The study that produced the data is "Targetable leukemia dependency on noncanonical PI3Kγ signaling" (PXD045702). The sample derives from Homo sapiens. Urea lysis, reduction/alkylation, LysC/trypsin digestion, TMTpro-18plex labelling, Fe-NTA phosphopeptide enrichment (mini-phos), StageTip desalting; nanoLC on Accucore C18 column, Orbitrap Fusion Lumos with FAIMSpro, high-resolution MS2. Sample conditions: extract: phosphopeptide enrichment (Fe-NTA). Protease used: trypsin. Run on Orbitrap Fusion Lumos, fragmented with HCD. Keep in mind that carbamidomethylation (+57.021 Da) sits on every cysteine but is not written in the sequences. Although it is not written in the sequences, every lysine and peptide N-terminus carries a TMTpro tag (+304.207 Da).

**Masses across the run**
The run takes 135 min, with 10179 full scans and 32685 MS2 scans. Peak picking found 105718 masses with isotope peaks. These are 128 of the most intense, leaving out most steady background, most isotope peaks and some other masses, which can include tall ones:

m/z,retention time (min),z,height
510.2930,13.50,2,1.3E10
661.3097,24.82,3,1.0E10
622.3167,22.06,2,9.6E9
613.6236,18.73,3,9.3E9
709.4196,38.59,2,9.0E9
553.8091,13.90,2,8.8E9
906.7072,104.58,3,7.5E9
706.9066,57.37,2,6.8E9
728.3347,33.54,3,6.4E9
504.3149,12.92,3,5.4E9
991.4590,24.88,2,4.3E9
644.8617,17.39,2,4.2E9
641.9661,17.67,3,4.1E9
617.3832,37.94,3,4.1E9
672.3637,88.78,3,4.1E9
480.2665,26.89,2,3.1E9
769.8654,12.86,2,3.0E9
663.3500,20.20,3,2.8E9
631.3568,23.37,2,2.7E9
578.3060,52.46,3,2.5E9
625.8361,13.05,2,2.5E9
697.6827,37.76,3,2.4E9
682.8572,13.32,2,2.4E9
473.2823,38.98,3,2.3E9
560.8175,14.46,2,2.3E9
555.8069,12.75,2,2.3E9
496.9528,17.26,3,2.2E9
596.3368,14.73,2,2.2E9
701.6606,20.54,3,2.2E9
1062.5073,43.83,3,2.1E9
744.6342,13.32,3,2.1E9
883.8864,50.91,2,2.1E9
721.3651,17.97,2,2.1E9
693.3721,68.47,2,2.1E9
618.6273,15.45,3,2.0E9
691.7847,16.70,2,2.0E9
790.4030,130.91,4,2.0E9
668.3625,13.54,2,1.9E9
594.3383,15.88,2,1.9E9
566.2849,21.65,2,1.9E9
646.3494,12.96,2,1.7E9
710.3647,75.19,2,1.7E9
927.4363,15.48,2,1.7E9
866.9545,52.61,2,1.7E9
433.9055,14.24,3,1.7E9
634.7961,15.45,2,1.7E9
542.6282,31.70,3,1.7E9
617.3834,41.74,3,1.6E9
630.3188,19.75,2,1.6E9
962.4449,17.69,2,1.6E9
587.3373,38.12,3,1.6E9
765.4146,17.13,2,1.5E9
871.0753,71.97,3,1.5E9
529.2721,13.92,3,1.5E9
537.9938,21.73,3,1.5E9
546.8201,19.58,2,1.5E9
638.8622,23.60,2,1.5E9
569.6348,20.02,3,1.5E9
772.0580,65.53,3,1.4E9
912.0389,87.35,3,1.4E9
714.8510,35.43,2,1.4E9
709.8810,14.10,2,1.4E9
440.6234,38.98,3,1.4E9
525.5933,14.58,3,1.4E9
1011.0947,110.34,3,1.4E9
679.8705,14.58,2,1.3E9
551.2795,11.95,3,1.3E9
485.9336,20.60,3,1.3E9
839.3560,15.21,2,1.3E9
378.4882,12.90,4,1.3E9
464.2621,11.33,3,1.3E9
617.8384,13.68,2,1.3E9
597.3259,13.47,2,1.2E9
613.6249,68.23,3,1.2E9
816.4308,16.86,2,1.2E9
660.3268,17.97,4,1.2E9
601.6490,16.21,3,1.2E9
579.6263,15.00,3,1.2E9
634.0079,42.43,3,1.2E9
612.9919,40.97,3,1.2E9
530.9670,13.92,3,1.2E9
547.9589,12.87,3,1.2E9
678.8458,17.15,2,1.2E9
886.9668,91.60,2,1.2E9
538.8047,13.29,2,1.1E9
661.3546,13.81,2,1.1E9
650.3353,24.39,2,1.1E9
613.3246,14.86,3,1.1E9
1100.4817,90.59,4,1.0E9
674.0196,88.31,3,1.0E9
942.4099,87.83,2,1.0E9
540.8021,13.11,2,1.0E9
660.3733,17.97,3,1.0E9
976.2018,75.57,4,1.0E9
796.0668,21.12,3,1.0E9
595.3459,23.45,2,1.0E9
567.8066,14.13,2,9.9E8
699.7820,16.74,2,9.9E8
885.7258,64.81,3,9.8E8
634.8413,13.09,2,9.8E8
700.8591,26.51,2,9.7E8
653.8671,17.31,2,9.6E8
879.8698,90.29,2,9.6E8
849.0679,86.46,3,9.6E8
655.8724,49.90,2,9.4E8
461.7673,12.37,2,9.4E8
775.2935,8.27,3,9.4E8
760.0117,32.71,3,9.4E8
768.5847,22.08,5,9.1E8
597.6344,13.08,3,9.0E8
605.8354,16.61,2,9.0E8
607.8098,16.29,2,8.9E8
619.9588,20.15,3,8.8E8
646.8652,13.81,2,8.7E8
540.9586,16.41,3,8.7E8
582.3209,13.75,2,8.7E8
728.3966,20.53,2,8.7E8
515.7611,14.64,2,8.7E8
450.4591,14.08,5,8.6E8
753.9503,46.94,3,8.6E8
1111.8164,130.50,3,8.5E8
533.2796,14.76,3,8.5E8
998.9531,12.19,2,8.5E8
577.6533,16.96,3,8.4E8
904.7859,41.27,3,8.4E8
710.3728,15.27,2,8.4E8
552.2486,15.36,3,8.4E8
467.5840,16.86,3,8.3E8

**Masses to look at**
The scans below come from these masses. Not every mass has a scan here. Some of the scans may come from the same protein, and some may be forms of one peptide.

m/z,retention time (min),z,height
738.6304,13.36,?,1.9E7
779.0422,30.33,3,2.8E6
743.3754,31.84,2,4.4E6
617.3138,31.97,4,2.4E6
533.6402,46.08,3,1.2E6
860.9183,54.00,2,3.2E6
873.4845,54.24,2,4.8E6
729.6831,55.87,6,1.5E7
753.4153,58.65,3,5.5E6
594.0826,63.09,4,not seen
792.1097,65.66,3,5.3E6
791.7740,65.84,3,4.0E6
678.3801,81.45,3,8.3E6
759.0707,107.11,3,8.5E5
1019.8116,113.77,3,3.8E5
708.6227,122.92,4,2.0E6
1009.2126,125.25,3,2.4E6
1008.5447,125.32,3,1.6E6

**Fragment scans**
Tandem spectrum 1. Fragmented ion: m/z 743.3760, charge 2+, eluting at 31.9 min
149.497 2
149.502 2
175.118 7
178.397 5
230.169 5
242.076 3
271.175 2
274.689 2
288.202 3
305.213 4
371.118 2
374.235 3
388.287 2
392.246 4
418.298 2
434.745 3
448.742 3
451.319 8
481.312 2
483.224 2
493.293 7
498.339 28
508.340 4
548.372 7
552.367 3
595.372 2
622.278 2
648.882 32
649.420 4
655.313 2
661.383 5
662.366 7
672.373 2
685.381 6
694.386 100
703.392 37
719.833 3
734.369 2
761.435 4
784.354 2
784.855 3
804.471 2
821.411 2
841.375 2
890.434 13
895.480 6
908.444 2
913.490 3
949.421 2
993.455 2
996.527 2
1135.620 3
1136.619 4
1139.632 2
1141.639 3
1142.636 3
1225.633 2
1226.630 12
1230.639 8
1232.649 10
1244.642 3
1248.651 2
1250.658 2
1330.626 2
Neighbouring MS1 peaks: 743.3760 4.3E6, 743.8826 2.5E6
Peaks accounted for: 175.118 is y1; 288.202 is y2; 498.339 is y4; 993.455 is y8; 392.246 is b1; 493.293 is b2; 661.383 is b4; 821.411 is b5; 271.175 is y2-NH3; 481.312 is y4-NH3; 895.480 is y8-H3PO4; 996.527 is y9-H3PO4; 890.434 is b6-H3PO4; 694.386 is precursor-H3PO4++; 734.369 is precursor-H2O++; 305.213 is intact tag
Best match: STPACS[+79.9663]PILR, 99%

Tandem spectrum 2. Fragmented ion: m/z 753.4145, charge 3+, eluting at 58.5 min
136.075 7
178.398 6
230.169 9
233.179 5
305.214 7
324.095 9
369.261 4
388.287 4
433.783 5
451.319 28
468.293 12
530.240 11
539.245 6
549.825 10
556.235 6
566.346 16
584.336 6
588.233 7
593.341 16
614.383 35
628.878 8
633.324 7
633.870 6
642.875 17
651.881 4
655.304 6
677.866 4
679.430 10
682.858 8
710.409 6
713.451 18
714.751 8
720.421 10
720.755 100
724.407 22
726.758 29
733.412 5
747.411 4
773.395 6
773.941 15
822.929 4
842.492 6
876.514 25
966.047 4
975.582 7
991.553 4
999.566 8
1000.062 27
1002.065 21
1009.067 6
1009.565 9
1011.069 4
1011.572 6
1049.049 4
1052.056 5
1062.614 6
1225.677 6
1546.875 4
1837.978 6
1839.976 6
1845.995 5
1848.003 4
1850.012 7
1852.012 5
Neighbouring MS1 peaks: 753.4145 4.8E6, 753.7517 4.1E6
Peaks accounted for: 451.319 is y1; 614.383 is y2; 713.451 is y3; 876.514 is y4; 975.582 is y5; 1062.614 is y6; 1225.677 is y7; 369.261 is b1++; 433.783 is b2++; 773.395 is b7++; 822.929 is b8++; 468.293 is b3-H3PO4++; 549.825 is b4-H3PO4++; 593.341 is b5-H3PO4++; 633.324 is b5-H2O++; 642.875 is b6-H3PO4++; 682.858 is b6-H2O++; 724.407 is b7-H3PO4++; 1546.875 is b8-H3PO4; 773.941 is b8-H3PO4++; 720.755 is precursor-H3PO4+++; 747.411 is precursor-H2O+++; 136.075 is Y immonium; 305.214 is intact tag
Best match: KES[+79.9663]YSVYVYK, 99%

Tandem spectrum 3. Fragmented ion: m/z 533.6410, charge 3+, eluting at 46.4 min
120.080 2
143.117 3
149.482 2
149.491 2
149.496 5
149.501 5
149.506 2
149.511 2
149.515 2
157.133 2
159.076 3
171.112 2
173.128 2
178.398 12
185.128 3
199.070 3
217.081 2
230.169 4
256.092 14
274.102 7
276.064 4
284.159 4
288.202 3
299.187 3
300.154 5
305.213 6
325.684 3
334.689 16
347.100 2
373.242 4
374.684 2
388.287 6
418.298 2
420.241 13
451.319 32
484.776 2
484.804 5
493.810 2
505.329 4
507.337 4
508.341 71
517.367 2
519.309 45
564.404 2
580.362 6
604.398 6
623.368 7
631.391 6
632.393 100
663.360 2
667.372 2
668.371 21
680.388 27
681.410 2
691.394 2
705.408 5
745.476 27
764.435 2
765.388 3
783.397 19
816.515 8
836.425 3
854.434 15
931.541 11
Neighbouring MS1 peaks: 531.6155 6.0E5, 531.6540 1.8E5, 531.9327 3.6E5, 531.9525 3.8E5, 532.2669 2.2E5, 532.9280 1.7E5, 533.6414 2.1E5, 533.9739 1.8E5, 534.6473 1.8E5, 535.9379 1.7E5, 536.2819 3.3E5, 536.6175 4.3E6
Peaks accounted for: 451.319 is y1; 508.341 is y2; 668.371 is y3; 334.689 is y3++; 783.397 is y4; 854.434 is y5; 420.241 is b1; 519.309 is b2; 632.393 is b3; 745.476 is b4; 816.515 is b5; 931.541 is b6; 765.388 is y4-H2O; 836.425 is y5-H2O; 604.398 is a3; 157.133 is internal-IA-CO; 185.128 is internal-IA; 276.064 is internal-DC; 300.154 is internal-IAD; 347.100 is internal-ADC; 305.213 is intact tag
Best match: DVIIADCGK, 99%

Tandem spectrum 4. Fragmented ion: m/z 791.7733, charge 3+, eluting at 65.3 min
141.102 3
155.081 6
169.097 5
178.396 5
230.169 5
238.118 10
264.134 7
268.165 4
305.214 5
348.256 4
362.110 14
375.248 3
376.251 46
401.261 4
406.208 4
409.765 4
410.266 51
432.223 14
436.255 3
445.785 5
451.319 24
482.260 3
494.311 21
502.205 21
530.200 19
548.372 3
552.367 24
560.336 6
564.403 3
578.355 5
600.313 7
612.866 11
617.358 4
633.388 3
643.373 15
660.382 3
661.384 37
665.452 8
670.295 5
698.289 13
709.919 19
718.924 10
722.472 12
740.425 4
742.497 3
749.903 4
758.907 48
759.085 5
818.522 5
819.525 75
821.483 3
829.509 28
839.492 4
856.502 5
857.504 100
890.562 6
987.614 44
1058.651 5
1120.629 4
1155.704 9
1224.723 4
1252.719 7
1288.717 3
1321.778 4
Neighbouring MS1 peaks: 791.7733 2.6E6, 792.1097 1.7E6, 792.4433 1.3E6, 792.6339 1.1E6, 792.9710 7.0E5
Peaks accounted for: 451.319 is y1; 552.367 is y2; 665.452 is y3; 722.472 is y4; 819.525 is y5; 410.266 is y5++; 890.562 is y6; 445.785 is y6++; 987.614 is y7; 494.311 is y7++; 1058.651 is y8; 1155.704 is y9; 578.355 is y9++; 758.907 is y12++; 376.251 is b1; 560.336 is b3; 661.384 is b4; 857.504 is b6; 401.261 is y5-H2O++; 1224.723 is y10-H3PO4; 612.866 is y10-H3PO4++; 1321.778 is y11-H3PO4; 709.919 is y12-H3PO4++; 749.903 is y12-H2O++; 643.373 is b4-H2O; 740.425 is b5-H2O; 839.492 is b6-H2O; 1120.629 is b9-H3PO4; 1288.717 is b11-H3PO4; 348.256 is a1; 633.388 is a4; 829.509 is a6; 141.102 is internal-PA-CO; 155.081 is internal-PG; 169.097 is internal-PA; 268.165 is internal-PGL; 362.110 is internal-PPS[+79.9663]; 436.255 is internal-PAPGL; 482.260 is internal-PSTPV; 530.200 is internal-PPS[+79.9663]PA; 305.214 is intact tag
Best match: APSTPVPPS[+79.9663]PAPAPGLTK, 99%

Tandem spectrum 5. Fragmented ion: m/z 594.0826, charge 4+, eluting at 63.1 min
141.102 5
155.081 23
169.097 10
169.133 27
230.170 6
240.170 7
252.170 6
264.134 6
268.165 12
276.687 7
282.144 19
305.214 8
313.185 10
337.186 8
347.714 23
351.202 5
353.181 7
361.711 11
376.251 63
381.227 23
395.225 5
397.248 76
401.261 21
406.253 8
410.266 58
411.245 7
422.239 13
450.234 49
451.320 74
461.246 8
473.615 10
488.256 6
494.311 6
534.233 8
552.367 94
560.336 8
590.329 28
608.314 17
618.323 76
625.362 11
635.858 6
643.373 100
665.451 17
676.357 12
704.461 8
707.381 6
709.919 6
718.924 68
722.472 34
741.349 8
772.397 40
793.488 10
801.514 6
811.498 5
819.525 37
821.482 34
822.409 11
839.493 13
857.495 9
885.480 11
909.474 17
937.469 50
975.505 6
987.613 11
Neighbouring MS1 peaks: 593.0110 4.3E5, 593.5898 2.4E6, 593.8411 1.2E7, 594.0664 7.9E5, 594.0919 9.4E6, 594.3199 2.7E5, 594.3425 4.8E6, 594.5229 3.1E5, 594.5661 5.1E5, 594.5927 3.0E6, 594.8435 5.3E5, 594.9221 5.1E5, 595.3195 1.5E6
The same neutral mass as scan 4, at another charge, but 2 min earlier. A modification may sit on another residue here, which would move the fragments between the two sites. The peaks in common include that scan's y1, y2, y3, y4, y5, y5++, y7 and y7++.
Peaks accounted for: 451.320 is y1; 552.367 is y2; 276.687 is y2++; 665.451 is y3; 722.472 is y4; 819.525 is y5; 410.266 is y5++; 987.613 is y7; 494.311 is y7++; 718.924 is y12++; 376.251 is b1; 560.336 is b3; 741.349 is b4; 937.469 is b6; 704.461 is y4-H2O; 801.514 is y5-H2O; 401.261 is y5-H2O++; 709.919 is y12-H2O++; 643.373 is b4-H3PO4; 839.493 is b6-H3PO4; 909.474 is a6; 141.102 is internal-PA-CO; 155.081 is internal-PG; 169.097 is internal-PA; 264.134 is internal-PPS-H2O; 268.165 is internal-PGL; 282.144 is internal-PPS; 337.186 is internal-PAPA; 353.181 is internal-PSPA; 450.234 is internal-PPSPA; 305.214 is intact tag
Best match: APST[+79.9663]PVPPSPAPAPGLTK, 90%; alternatively APS[+79.9663]TPVPPSPAPAPGLTK, 5%
Too few site-determining ions to place the modification firmly.

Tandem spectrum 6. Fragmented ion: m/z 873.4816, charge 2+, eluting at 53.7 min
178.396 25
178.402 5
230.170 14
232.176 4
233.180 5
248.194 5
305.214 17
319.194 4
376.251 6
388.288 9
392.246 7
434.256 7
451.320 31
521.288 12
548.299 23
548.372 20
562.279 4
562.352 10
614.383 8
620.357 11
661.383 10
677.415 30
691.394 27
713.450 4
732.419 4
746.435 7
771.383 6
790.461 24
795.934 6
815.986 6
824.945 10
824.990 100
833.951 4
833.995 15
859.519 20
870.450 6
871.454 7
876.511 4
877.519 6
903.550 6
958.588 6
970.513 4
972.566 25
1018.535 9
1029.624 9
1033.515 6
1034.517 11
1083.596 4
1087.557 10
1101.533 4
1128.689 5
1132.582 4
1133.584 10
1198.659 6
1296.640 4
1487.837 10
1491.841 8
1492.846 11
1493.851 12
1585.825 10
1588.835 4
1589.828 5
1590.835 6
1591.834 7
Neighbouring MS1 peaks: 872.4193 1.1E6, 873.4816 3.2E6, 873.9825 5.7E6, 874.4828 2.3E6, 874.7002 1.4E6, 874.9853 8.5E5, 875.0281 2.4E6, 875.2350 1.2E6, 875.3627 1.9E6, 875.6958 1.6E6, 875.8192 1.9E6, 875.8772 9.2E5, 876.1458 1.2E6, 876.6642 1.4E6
Relative to scan 2, the neutral mass is about 512.27 Da lighter. The peaks in common include scan 2's y1, y2, y3 and y4.
Peaks accounted for: 451.320 is y1; 614.383 is y2; 713.450 is y3; 876.511 is y4; 434.256 is b1; 521.288 is b2; 771.383 is b4; 870.450 is b5; 1033.515 is b6; 1132.582 is b7; 305.214 is intact tag; 871.454 is b5 isotope
Best match: ESYSVYVYK, 90%

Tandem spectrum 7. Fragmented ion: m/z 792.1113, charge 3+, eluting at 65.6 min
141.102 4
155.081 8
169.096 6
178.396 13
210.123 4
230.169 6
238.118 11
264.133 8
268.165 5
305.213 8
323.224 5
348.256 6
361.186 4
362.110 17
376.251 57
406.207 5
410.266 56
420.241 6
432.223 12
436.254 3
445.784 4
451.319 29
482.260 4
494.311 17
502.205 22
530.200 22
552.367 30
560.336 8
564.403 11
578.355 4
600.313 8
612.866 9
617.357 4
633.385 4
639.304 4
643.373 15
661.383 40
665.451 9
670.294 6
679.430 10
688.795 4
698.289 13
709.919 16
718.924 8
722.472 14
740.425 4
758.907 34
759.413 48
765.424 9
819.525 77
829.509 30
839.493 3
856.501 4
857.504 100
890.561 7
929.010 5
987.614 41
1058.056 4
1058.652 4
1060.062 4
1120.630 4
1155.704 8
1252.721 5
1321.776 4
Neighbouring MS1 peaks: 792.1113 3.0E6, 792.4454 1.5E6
Peaks accounted for: 451.319 is y1; 552.367 is y2; 665.451 is y3; 722.472 is y4; 819.525 is y5; 410.266 is y5++; 890.561 is y6; 445.784 is y6++; 987.614 is y7; 494.311 is y7++; 1058.652 is y8; 1155.704 is y9; 578.355 is y9++; 758.907 is y12++; 376.251 is b1; 560.336 is b3; 661.383 is b4; 857.504 is b6; 612.866 is y10-H3PO4++; 1321.776 is y11-H3PO4; 709.919 is y12-H3PO4++; 643.373 is b4-H2O; 740.425 is b5-H2O; 839.493 is b6-H2O; 1120.630 is b9-H3PO4; 348.256 is a1; 633.385 is a4; 829.509 is a6; 141.102 is internal-PA-CO; 155.081 is internal-PG; 169.096 is internal-PA; 268.165 is internal-PGL; 362.110 is internal-PPS[+79.9663]; 436.254 is internal-PAPGL; 482.260 is internal-PSTPV; 530.200 is internal-PPS[+79.9663]PA; 305.213 is intact tag; 759.413 is y12++ isotope
Best match: APSTPVPPS[+79.9663]PAPAPGLTK picked at isotope +1, 99%

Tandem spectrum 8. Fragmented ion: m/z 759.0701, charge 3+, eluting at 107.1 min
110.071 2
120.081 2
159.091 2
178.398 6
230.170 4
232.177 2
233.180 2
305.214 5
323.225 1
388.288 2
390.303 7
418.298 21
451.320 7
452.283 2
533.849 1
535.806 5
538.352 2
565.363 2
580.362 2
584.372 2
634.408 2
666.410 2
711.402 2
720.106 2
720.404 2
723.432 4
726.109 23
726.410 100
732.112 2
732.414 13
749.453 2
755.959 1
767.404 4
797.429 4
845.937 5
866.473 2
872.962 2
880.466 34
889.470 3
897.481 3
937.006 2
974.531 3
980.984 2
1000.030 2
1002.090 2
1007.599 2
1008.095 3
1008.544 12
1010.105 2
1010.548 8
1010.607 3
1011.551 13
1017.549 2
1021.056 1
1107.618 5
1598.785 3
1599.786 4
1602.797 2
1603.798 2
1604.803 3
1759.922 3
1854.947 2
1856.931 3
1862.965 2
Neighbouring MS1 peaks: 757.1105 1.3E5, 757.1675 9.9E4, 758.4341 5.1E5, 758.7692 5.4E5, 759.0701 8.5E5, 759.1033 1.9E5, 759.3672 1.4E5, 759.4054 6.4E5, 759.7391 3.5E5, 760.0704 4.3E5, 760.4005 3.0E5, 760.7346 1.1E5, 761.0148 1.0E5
Peaks accounted for: 451.320 is y1; 580.362 is y2; 711.402 is y3; 897.481 is y4; 1107.618 is y6; 797.429 is y10++; 418.298 is b1; 1759.922 is y12-H3PO4; 584.372 is b3-H3PO4; 535.806 is b7-H3PO4++; 390.303 is a1; 726.410 is precursor-H3PO4+++; 159.091 is W immonium; 305.214 is intact tag
Best match: IPS[+79.9663]WSGRPIWMEK, 95%; alternatively IPSWS[+79.9663]GRPIWMEK, 5%
Too few site-determining ions to place the modification firmly.

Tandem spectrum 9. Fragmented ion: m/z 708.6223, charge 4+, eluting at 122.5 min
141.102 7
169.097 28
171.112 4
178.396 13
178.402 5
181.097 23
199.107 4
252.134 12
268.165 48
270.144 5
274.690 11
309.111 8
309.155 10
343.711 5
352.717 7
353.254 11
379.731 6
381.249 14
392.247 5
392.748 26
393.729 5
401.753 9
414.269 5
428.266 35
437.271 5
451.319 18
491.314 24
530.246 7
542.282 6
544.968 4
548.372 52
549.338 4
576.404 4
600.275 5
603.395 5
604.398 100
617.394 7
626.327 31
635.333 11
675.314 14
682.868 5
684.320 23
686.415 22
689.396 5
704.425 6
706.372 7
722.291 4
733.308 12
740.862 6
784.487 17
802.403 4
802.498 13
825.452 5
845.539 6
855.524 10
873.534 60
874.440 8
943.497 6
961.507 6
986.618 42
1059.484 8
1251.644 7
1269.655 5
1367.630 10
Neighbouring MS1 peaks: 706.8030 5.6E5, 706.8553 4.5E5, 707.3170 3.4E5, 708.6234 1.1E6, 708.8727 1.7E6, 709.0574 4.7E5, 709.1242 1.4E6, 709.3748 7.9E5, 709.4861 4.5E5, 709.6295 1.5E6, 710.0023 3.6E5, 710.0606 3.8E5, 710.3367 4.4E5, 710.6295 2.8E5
Peaks accounted for: 451.319 is y1; 548.372 is y2; 274.690 is y2++; 802.403 is y4; 1059.484 is y6; 530.246 is y6++; 733.308 is y10++; 392.247 is b1; 491.314 is b2; 604.398 is b3; 802.498 is b5; 873.534 is b6; 986.618 is b7; 617.394 is y3-H3PO4; 704.425 is y4-H3PO4; 352.717 is y4-H3PO4++; 961.507 is y6-H3PO4; 600.275 is y8-H3PO4++; 1367.630 is y10-H3PO4; 684.320 is y10-H3PO4++; 740.862 is y11-H3PO4++; 874.440 is y14-H3PO4++; 784.487 is b5-H2O; 855.524 is b6-H2O; 576.404 is a3; 845.539 is a6; 141.102 is internal-PA-CO; 169.097 is internal-PA; 171.112 is internal-AV; 181.097 is internal-PT-H2O; 199.107 is internal-PT; 252.134 is internal-PTA-H2O; 268.165 is internal-PAV; 270.144 is internal-PTA; 381.249 is internal-IPAV; 549.338 is internal-PAVLPA
Best match: SVLPTAIPAVLPAAS[+79.9663]PCSS[+79.9663]PK, 95%; alternatively SVLPTAIPAVLPAAS[+79.9663]PCS[+79.9663]SPK, 5%
Too few site-determining ions to place the modification firmly.

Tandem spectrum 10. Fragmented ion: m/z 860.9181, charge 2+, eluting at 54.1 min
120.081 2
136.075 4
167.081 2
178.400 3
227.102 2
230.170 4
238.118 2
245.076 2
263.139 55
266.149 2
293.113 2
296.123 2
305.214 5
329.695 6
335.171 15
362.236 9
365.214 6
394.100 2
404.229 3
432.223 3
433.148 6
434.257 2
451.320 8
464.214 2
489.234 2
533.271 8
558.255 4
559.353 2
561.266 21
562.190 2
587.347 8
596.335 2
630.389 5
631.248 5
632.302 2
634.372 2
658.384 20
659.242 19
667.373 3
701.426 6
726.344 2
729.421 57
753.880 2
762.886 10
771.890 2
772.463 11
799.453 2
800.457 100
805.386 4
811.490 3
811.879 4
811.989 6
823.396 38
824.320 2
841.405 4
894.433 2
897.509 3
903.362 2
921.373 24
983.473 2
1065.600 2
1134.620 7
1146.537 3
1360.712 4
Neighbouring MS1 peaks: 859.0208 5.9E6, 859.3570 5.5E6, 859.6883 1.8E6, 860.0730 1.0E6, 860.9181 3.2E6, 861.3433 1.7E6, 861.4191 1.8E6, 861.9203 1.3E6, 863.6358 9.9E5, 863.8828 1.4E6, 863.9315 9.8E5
Peaks accounted for: 263.139 is y2; 489.234 is y4; 824.320 is y7; 921.373 is y8; 362.236 is b1; 587.347 is b3; 658.384 is b4; 729.421 is b5; 800.457 is b6; 897.509 is b7; 1065.600 is b9; 558.255 is y5-H3PO4; 726.344 is y7-H3PO4; 823.396 is y8-H3PO4; 903.362 is y8-H2O; 894.433 is y9-H3PO4; 1134.620 is b10-H3PO4; 1360.712 is b12-H3PO4; 559.353 is a3; 630.389 is a4; 701.426 is a5; 772.463 is a6; 227.102 is internal-PE; 266.149 is internal-APP; 394.100 is internal-S[+79.9663]PE; 433.148 is internal-PPAS[+79.9663]; 562.190 is internal-PAS[+79.9663]PE; 659.242 is internal-PPAS[+79.9663]PE; 120.081 is F immonium; 305.214 is intact tag
Best match: GPQAAAPPAS[+79.9663]PEPF, 99%

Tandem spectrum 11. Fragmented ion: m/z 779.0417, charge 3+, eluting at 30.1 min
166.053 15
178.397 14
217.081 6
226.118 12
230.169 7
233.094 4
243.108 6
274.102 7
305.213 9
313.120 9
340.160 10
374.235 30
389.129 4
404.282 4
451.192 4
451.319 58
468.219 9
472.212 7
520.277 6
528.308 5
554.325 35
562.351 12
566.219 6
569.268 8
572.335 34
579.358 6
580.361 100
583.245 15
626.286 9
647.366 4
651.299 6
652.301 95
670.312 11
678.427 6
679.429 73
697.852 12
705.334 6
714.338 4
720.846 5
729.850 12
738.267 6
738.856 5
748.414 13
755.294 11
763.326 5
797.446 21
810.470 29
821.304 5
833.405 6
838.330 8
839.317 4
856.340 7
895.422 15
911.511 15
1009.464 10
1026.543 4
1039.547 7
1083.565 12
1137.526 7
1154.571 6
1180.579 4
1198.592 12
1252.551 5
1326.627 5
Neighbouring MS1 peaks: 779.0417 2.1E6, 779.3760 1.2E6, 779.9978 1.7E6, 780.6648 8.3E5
Peaks accounted for: 451.319 is y1; 580.361 is y2; 679.429 is y3; 810.470 is y4; 911.511 is y5; 1026.543 is y6; 1083.565 is y7; 1198.592 is y8; 720.846 is y10++; 833.405 is y12++; 472.212 is b1; 569.268 is b2; 670.312 is b3; 895.422 is b5; 1009.464 is b6; 1137.526 is b7; 1252.551 is b8; 562.351 is y2-H2O; 1180.579 is y8-H2O; 572.335 is b3-H3PO4; 652.301 is b3-H2O; 797.446 is b5-H3PO4; 1039.547 is b7-H3PO4; 1154.571 is b8-H3PO4; 217.081 is internal-DT; 226.118 is internal-PQ; 233.094 is internal-TM; 243.108 is internal-QN; 274.102 is internal-GDT; 340.160 is internal-PQN; 389.129 is internal-DGDT; 468.219 is internal-PQNQ; 583.245 is internal-PQNQD; 305.213 is intact tag
Best match: S[+79.9663]PTPQNQDGDTMVEK, 99%

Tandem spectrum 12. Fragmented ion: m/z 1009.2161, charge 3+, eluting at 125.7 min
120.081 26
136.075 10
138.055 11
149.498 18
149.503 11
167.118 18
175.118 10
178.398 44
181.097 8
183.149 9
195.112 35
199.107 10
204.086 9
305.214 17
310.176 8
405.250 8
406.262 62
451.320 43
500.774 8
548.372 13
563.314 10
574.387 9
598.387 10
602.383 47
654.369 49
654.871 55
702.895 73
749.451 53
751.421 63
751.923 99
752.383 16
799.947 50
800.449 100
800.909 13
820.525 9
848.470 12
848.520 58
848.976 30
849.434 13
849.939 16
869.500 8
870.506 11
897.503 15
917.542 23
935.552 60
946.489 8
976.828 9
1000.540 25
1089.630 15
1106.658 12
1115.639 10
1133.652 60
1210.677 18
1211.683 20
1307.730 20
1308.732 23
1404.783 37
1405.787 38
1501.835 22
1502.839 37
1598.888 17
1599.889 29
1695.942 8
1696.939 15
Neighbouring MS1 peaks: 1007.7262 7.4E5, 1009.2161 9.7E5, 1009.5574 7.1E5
Peaks accounted for: 175.118 is y1; 563.314 is y5; 406.262 is b1; 602.383 is b3; 749.451 is b4; 848.520 is b5; 935.552 is b6; 1133.652 is b8; 1000.540 is y10-H3PO4; 500.774 is y10-H3PO4++; 1210.677 is y12-H3PO4; 1307.730 is y13-H3PO4; 654.369 is y13-H3PO4++; 1404.783 is y14-H3PO4; 702.895 is y14-H3PO4++; 1501.835 is y15-H3PO4; 751.421 is y15-H3PO4++; 1598.888 is y16-H3PO4; 799.947 is y16-H3PO4++; 1695.942 is y17-H3PO4; 848.470 is y17-H3PO4++; 917.542 is b6-H2O; 1115.639 is b8-H2O; 574.387 is a3; 820.525 is a5; 167.118 is internal-PP-CO; 181.097 is internal-PT-H2O; 195.112 is internal-PP; 199.107 is internal-PT; 405.250 is internal-PPPL; 120.081 is F immonium; 305.214 is intact tag; 654.871 is y13-H3PO4++ isotope; 751.923 is y15-H3PO4++ isotope; 800.449 is y16-H3PO4++ isotope; 848.976 is y17-H3PO4++ isotope; 1211.683 is y12-H3PO4 isotope; 1308.732 is y13-H3PO4 isotope; 1405.787 is y14-H3PO4 isotope; 1502.839 is y15-H3PO4 isotope; 1599.889 is y16-H3PO4 isotope; 1696.939 is y17-H3PO4 isotope
Best match: TPVFVSPTPPPPPPPLPSALS[+79.9663]TSSLR picked at isotope +2, 55%; alternatively TPVFVSPTPPPPPPPLPS[+79.9663]ALSTSSLR picked at isotope +2, 35%
Too few site-determining ions to place the modification firmly.

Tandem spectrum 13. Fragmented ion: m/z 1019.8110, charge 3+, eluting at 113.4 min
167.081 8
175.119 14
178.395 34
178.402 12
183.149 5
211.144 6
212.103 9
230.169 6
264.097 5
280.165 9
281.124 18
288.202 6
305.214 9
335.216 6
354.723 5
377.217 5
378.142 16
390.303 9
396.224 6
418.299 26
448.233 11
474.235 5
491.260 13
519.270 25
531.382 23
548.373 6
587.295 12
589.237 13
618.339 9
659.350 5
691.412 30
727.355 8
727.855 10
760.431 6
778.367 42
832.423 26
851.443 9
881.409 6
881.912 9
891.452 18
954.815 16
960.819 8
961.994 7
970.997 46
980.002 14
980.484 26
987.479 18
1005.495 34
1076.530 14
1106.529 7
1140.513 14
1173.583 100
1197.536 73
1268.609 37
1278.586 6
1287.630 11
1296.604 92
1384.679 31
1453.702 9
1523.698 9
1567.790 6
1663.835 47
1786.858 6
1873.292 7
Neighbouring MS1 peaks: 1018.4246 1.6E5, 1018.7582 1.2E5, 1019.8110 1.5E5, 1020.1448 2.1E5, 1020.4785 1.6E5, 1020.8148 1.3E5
Peaks accounted for: nothing assigned
Best match: unknown

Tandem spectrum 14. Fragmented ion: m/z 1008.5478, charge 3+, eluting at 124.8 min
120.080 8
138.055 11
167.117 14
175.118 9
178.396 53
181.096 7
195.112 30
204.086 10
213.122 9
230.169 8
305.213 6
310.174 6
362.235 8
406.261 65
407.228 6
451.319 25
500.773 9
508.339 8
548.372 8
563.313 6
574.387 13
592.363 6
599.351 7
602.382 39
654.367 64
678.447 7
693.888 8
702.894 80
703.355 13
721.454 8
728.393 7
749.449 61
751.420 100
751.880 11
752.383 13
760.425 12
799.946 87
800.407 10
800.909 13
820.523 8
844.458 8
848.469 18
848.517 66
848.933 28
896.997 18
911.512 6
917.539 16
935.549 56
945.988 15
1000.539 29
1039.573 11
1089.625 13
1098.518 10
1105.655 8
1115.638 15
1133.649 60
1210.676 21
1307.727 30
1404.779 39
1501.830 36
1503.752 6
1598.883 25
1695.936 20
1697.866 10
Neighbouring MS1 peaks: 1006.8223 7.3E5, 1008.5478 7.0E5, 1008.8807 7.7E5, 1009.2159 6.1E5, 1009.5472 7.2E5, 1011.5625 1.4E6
Peaks accounted for: 175.118 is y1; 563.313 is y5; 1098.518 is y10; 703.355 is y13++; 751.880 is y14++; 800.407 is y15++; 848.933 is y16++; 945.988 is y18++; 406.261 is b1; 602.382 is b3; 749.449 is b4; 848.517 is b5; 935.549 is b6; 1133.649 is b8; 1000.539 is y10-H3PO4; 500.773 is y10-H3PO4++; 1210.676 is y12-H3PO4; 1307.727 is y13-H3PO4; 654.367 is y13-H3PO4++; 1404.779 is y14-H3PO4; 702.894 is y14-H3PO4++; 1501.830 is y15-H3PO4; 751.420 is y15-H3PO4++; 1598.883 is y16-H3PO4; 799.946 is y16-H3PO4++; 1695.936 is y17-H3PO4; 848.469 is y17-H3PO4++; 896.997 is y18-H3PO4++; 1039.573 is y21-H3PO4++; 917.539 is b6-H2O; 1115.638 is b8-H2O; 574.387 is a3; 721.454 is a4; 820.523 is a5; 1105.655 is a8; 167.117 is internal-PP-CO; 195.112 is internal-PP; 599.351 is internal-PPPPPL; 120.080 is F immonium; 305.213 is intact tag; 752.383 is y14++ isotope; 800.909 is y15++ isotope
Best match: TPVFVSPTPPPPPPPLPSALS[+79.9663]TSSLR, 60%; alternatively TPVFVSPTPPPPPPPLPS[+79.9663]ALSTSSLR, 35%
Too few site-determining ions to place the modification firmly.

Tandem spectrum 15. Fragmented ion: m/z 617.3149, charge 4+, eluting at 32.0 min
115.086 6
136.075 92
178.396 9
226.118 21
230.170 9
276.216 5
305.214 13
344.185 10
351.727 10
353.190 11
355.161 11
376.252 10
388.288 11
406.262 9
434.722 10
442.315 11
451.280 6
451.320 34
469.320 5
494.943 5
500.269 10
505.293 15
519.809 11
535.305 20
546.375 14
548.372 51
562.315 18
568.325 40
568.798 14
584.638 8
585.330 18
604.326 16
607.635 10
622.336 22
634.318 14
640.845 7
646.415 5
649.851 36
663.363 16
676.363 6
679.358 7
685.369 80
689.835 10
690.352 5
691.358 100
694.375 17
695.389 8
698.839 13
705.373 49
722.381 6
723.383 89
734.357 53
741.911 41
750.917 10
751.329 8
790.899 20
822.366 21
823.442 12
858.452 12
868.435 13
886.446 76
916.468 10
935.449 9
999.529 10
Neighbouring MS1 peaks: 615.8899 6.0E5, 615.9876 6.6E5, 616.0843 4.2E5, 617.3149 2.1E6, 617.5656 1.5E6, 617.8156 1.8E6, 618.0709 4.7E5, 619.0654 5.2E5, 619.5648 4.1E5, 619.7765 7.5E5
Peaks accounted for: 451.320 is y1; 548.372 is y2; 500.269 is y5++; 568.798 is y6++; 634.318 is y7++; 698.839 is y8++; 790.899 is y10++; 406.262 is b1; 535.305 is b2; 622.336 is b3; 723.383 is b4; 886.446 is b5; 999.529 is b6; 734.357 is b10++; 451.280 is y5-H3PO4++; 519.809 is y6-H3PO4++; 585.330 is y7-H3PO4++; 649.851 is y8-H3PO4++; 689.835 is y8-H2O++; 685.369 is y9-H3PO4++; 741.911 is y10-H3PO4++; 823.442 is y11-H3PO4++; 604.326 is b3-H2O; 705.373 is b4-H2O; 868.435 is b5-H2O; 695.389 is a4; 858.452 is a5; 136.075 is Y immonium; 305.214 is intact tag
Best match: TESTYLAEMHRQS[+79.9663]PK, 99%

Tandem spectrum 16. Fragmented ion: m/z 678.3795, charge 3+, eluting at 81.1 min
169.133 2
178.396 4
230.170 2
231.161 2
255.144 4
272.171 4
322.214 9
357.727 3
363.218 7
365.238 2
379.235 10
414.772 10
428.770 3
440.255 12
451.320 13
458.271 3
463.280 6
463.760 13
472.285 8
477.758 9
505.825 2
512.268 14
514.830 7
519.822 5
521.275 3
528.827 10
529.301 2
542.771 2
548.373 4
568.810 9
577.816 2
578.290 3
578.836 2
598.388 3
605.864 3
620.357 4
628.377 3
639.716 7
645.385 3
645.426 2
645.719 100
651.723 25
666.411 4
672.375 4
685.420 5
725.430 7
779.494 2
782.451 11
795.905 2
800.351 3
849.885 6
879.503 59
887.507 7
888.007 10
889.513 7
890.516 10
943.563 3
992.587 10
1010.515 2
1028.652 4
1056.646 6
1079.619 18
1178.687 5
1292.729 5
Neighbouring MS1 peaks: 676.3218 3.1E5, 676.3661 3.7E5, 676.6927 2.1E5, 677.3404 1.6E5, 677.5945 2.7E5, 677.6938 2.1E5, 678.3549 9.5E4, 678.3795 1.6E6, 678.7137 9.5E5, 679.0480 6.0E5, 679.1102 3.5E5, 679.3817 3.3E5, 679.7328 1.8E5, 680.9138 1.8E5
Peaks accounted for: 272.171 is y2; 458.271 is y4; 628.377 is y6; 725.430 is y7; 363.218 is y7++; 782.451 is y8; 879.503 is y9; 440.255 is y9++; 992.587 is y10; 1079.619 is y11; 1178.687 is y12; 1292.729 is y13; 231.161 is b1++; 477.758 is b5++; 521.275 is b6++; 577.816 is b7++; 255.144 is y2-NH3; 322.214 is b3-H3PO4++; 379.235 is b4-H3PO4++; 428.770 is b5-H3PO4++; 943.563 is b6-H3PO4; 472.285 is b6-H3PO4++; 512.268 is b6-H2O++; 1056.646 is b7-H3PO4; 528.827 is b7-H3PO4++; 568.810 is b7-H2O++; 605.864 is b9-H3PO4++; 645.719 is precursor-H3PO4+++; 672.375 is precursor-H2O+++
Best match: RLS[+79.9663]NVSLPGPGLSVPR, 99%

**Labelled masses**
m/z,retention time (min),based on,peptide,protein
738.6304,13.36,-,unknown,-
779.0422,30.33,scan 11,S[+79.9663]PTPQNQDGDTMVEK,GRAMD1B
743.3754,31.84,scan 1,STPACS[+79.9663]PILR,GRAMD1B
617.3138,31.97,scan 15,TESTYLAEMHRQS[+79.9663]PK,GRAMD1B
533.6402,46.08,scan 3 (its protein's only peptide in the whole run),DVIIADCGK,PPIB (rests on one peptide)
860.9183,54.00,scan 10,GPQAAAPPAS[+79.9663]PEPF,TRAPPC12
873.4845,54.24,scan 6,ESYSVYVYK,H2BC5 (or a close relative)
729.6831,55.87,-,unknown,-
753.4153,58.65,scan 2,KES[+79.9663]YSVYVYK,H2BC5 (or a close relative)
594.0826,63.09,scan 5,APST[+79.9663]PVPPSPAPAPGLTK (site uncertain),MCRS1
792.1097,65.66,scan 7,APSTPVPPS[+79.9663]PAPAPGLTK picked at isotope +1,MCRS1
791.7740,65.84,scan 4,APSTPVPPS[+79.9663]PAPAPGLTK,MCRS1
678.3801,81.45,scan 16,RLS[+79.9663]NVSLPGPGLSVPR,PRKD3
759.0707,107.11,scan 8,IPS[+79.9663]WSGRPIWMEK (site uncertain),PRKD3
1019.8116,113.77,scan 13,unknown,-
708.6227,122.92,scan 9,SVLPTAIPAVLPAAS[+79.9663]PCSS[+79.9663]PK (site uncertain),PRKD3
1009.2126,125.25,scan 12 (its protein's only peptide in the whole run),TPVFVSPTPPPPPPPLPSALS[+79.9663]TSSLR picked at isotope +2 (site uncertain),WASF1 (rests on one peptide)
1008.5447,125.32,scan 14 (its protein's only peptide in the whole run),TPVFVSPTPPPPPPPLPSALS[+79.9663]TSSLR (site uncertain),WASF1 (rests on one peptide)

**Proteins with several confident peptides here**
- Scans 1, 11 and 15: 3 peptides of Protein Aster-B (GRAMD1B, Q3KR37). These scans cover residues 16-25, 30-44 and 538-552 of its 738 residues.
- Scans 2 and 6: 2 peptides of Histone H2B type 1-D (H2BC5, P58876). These scans cover residues 35-44 of its 126 residues. Each could also come from a close relative.
- Scans 8, 9 and 16: 3 peptides of Serine/threonine-protein kinase D3 (PRKD3, O94806). These scans cover residues 13-33, 211-226 and 250-262 of its 890 residues.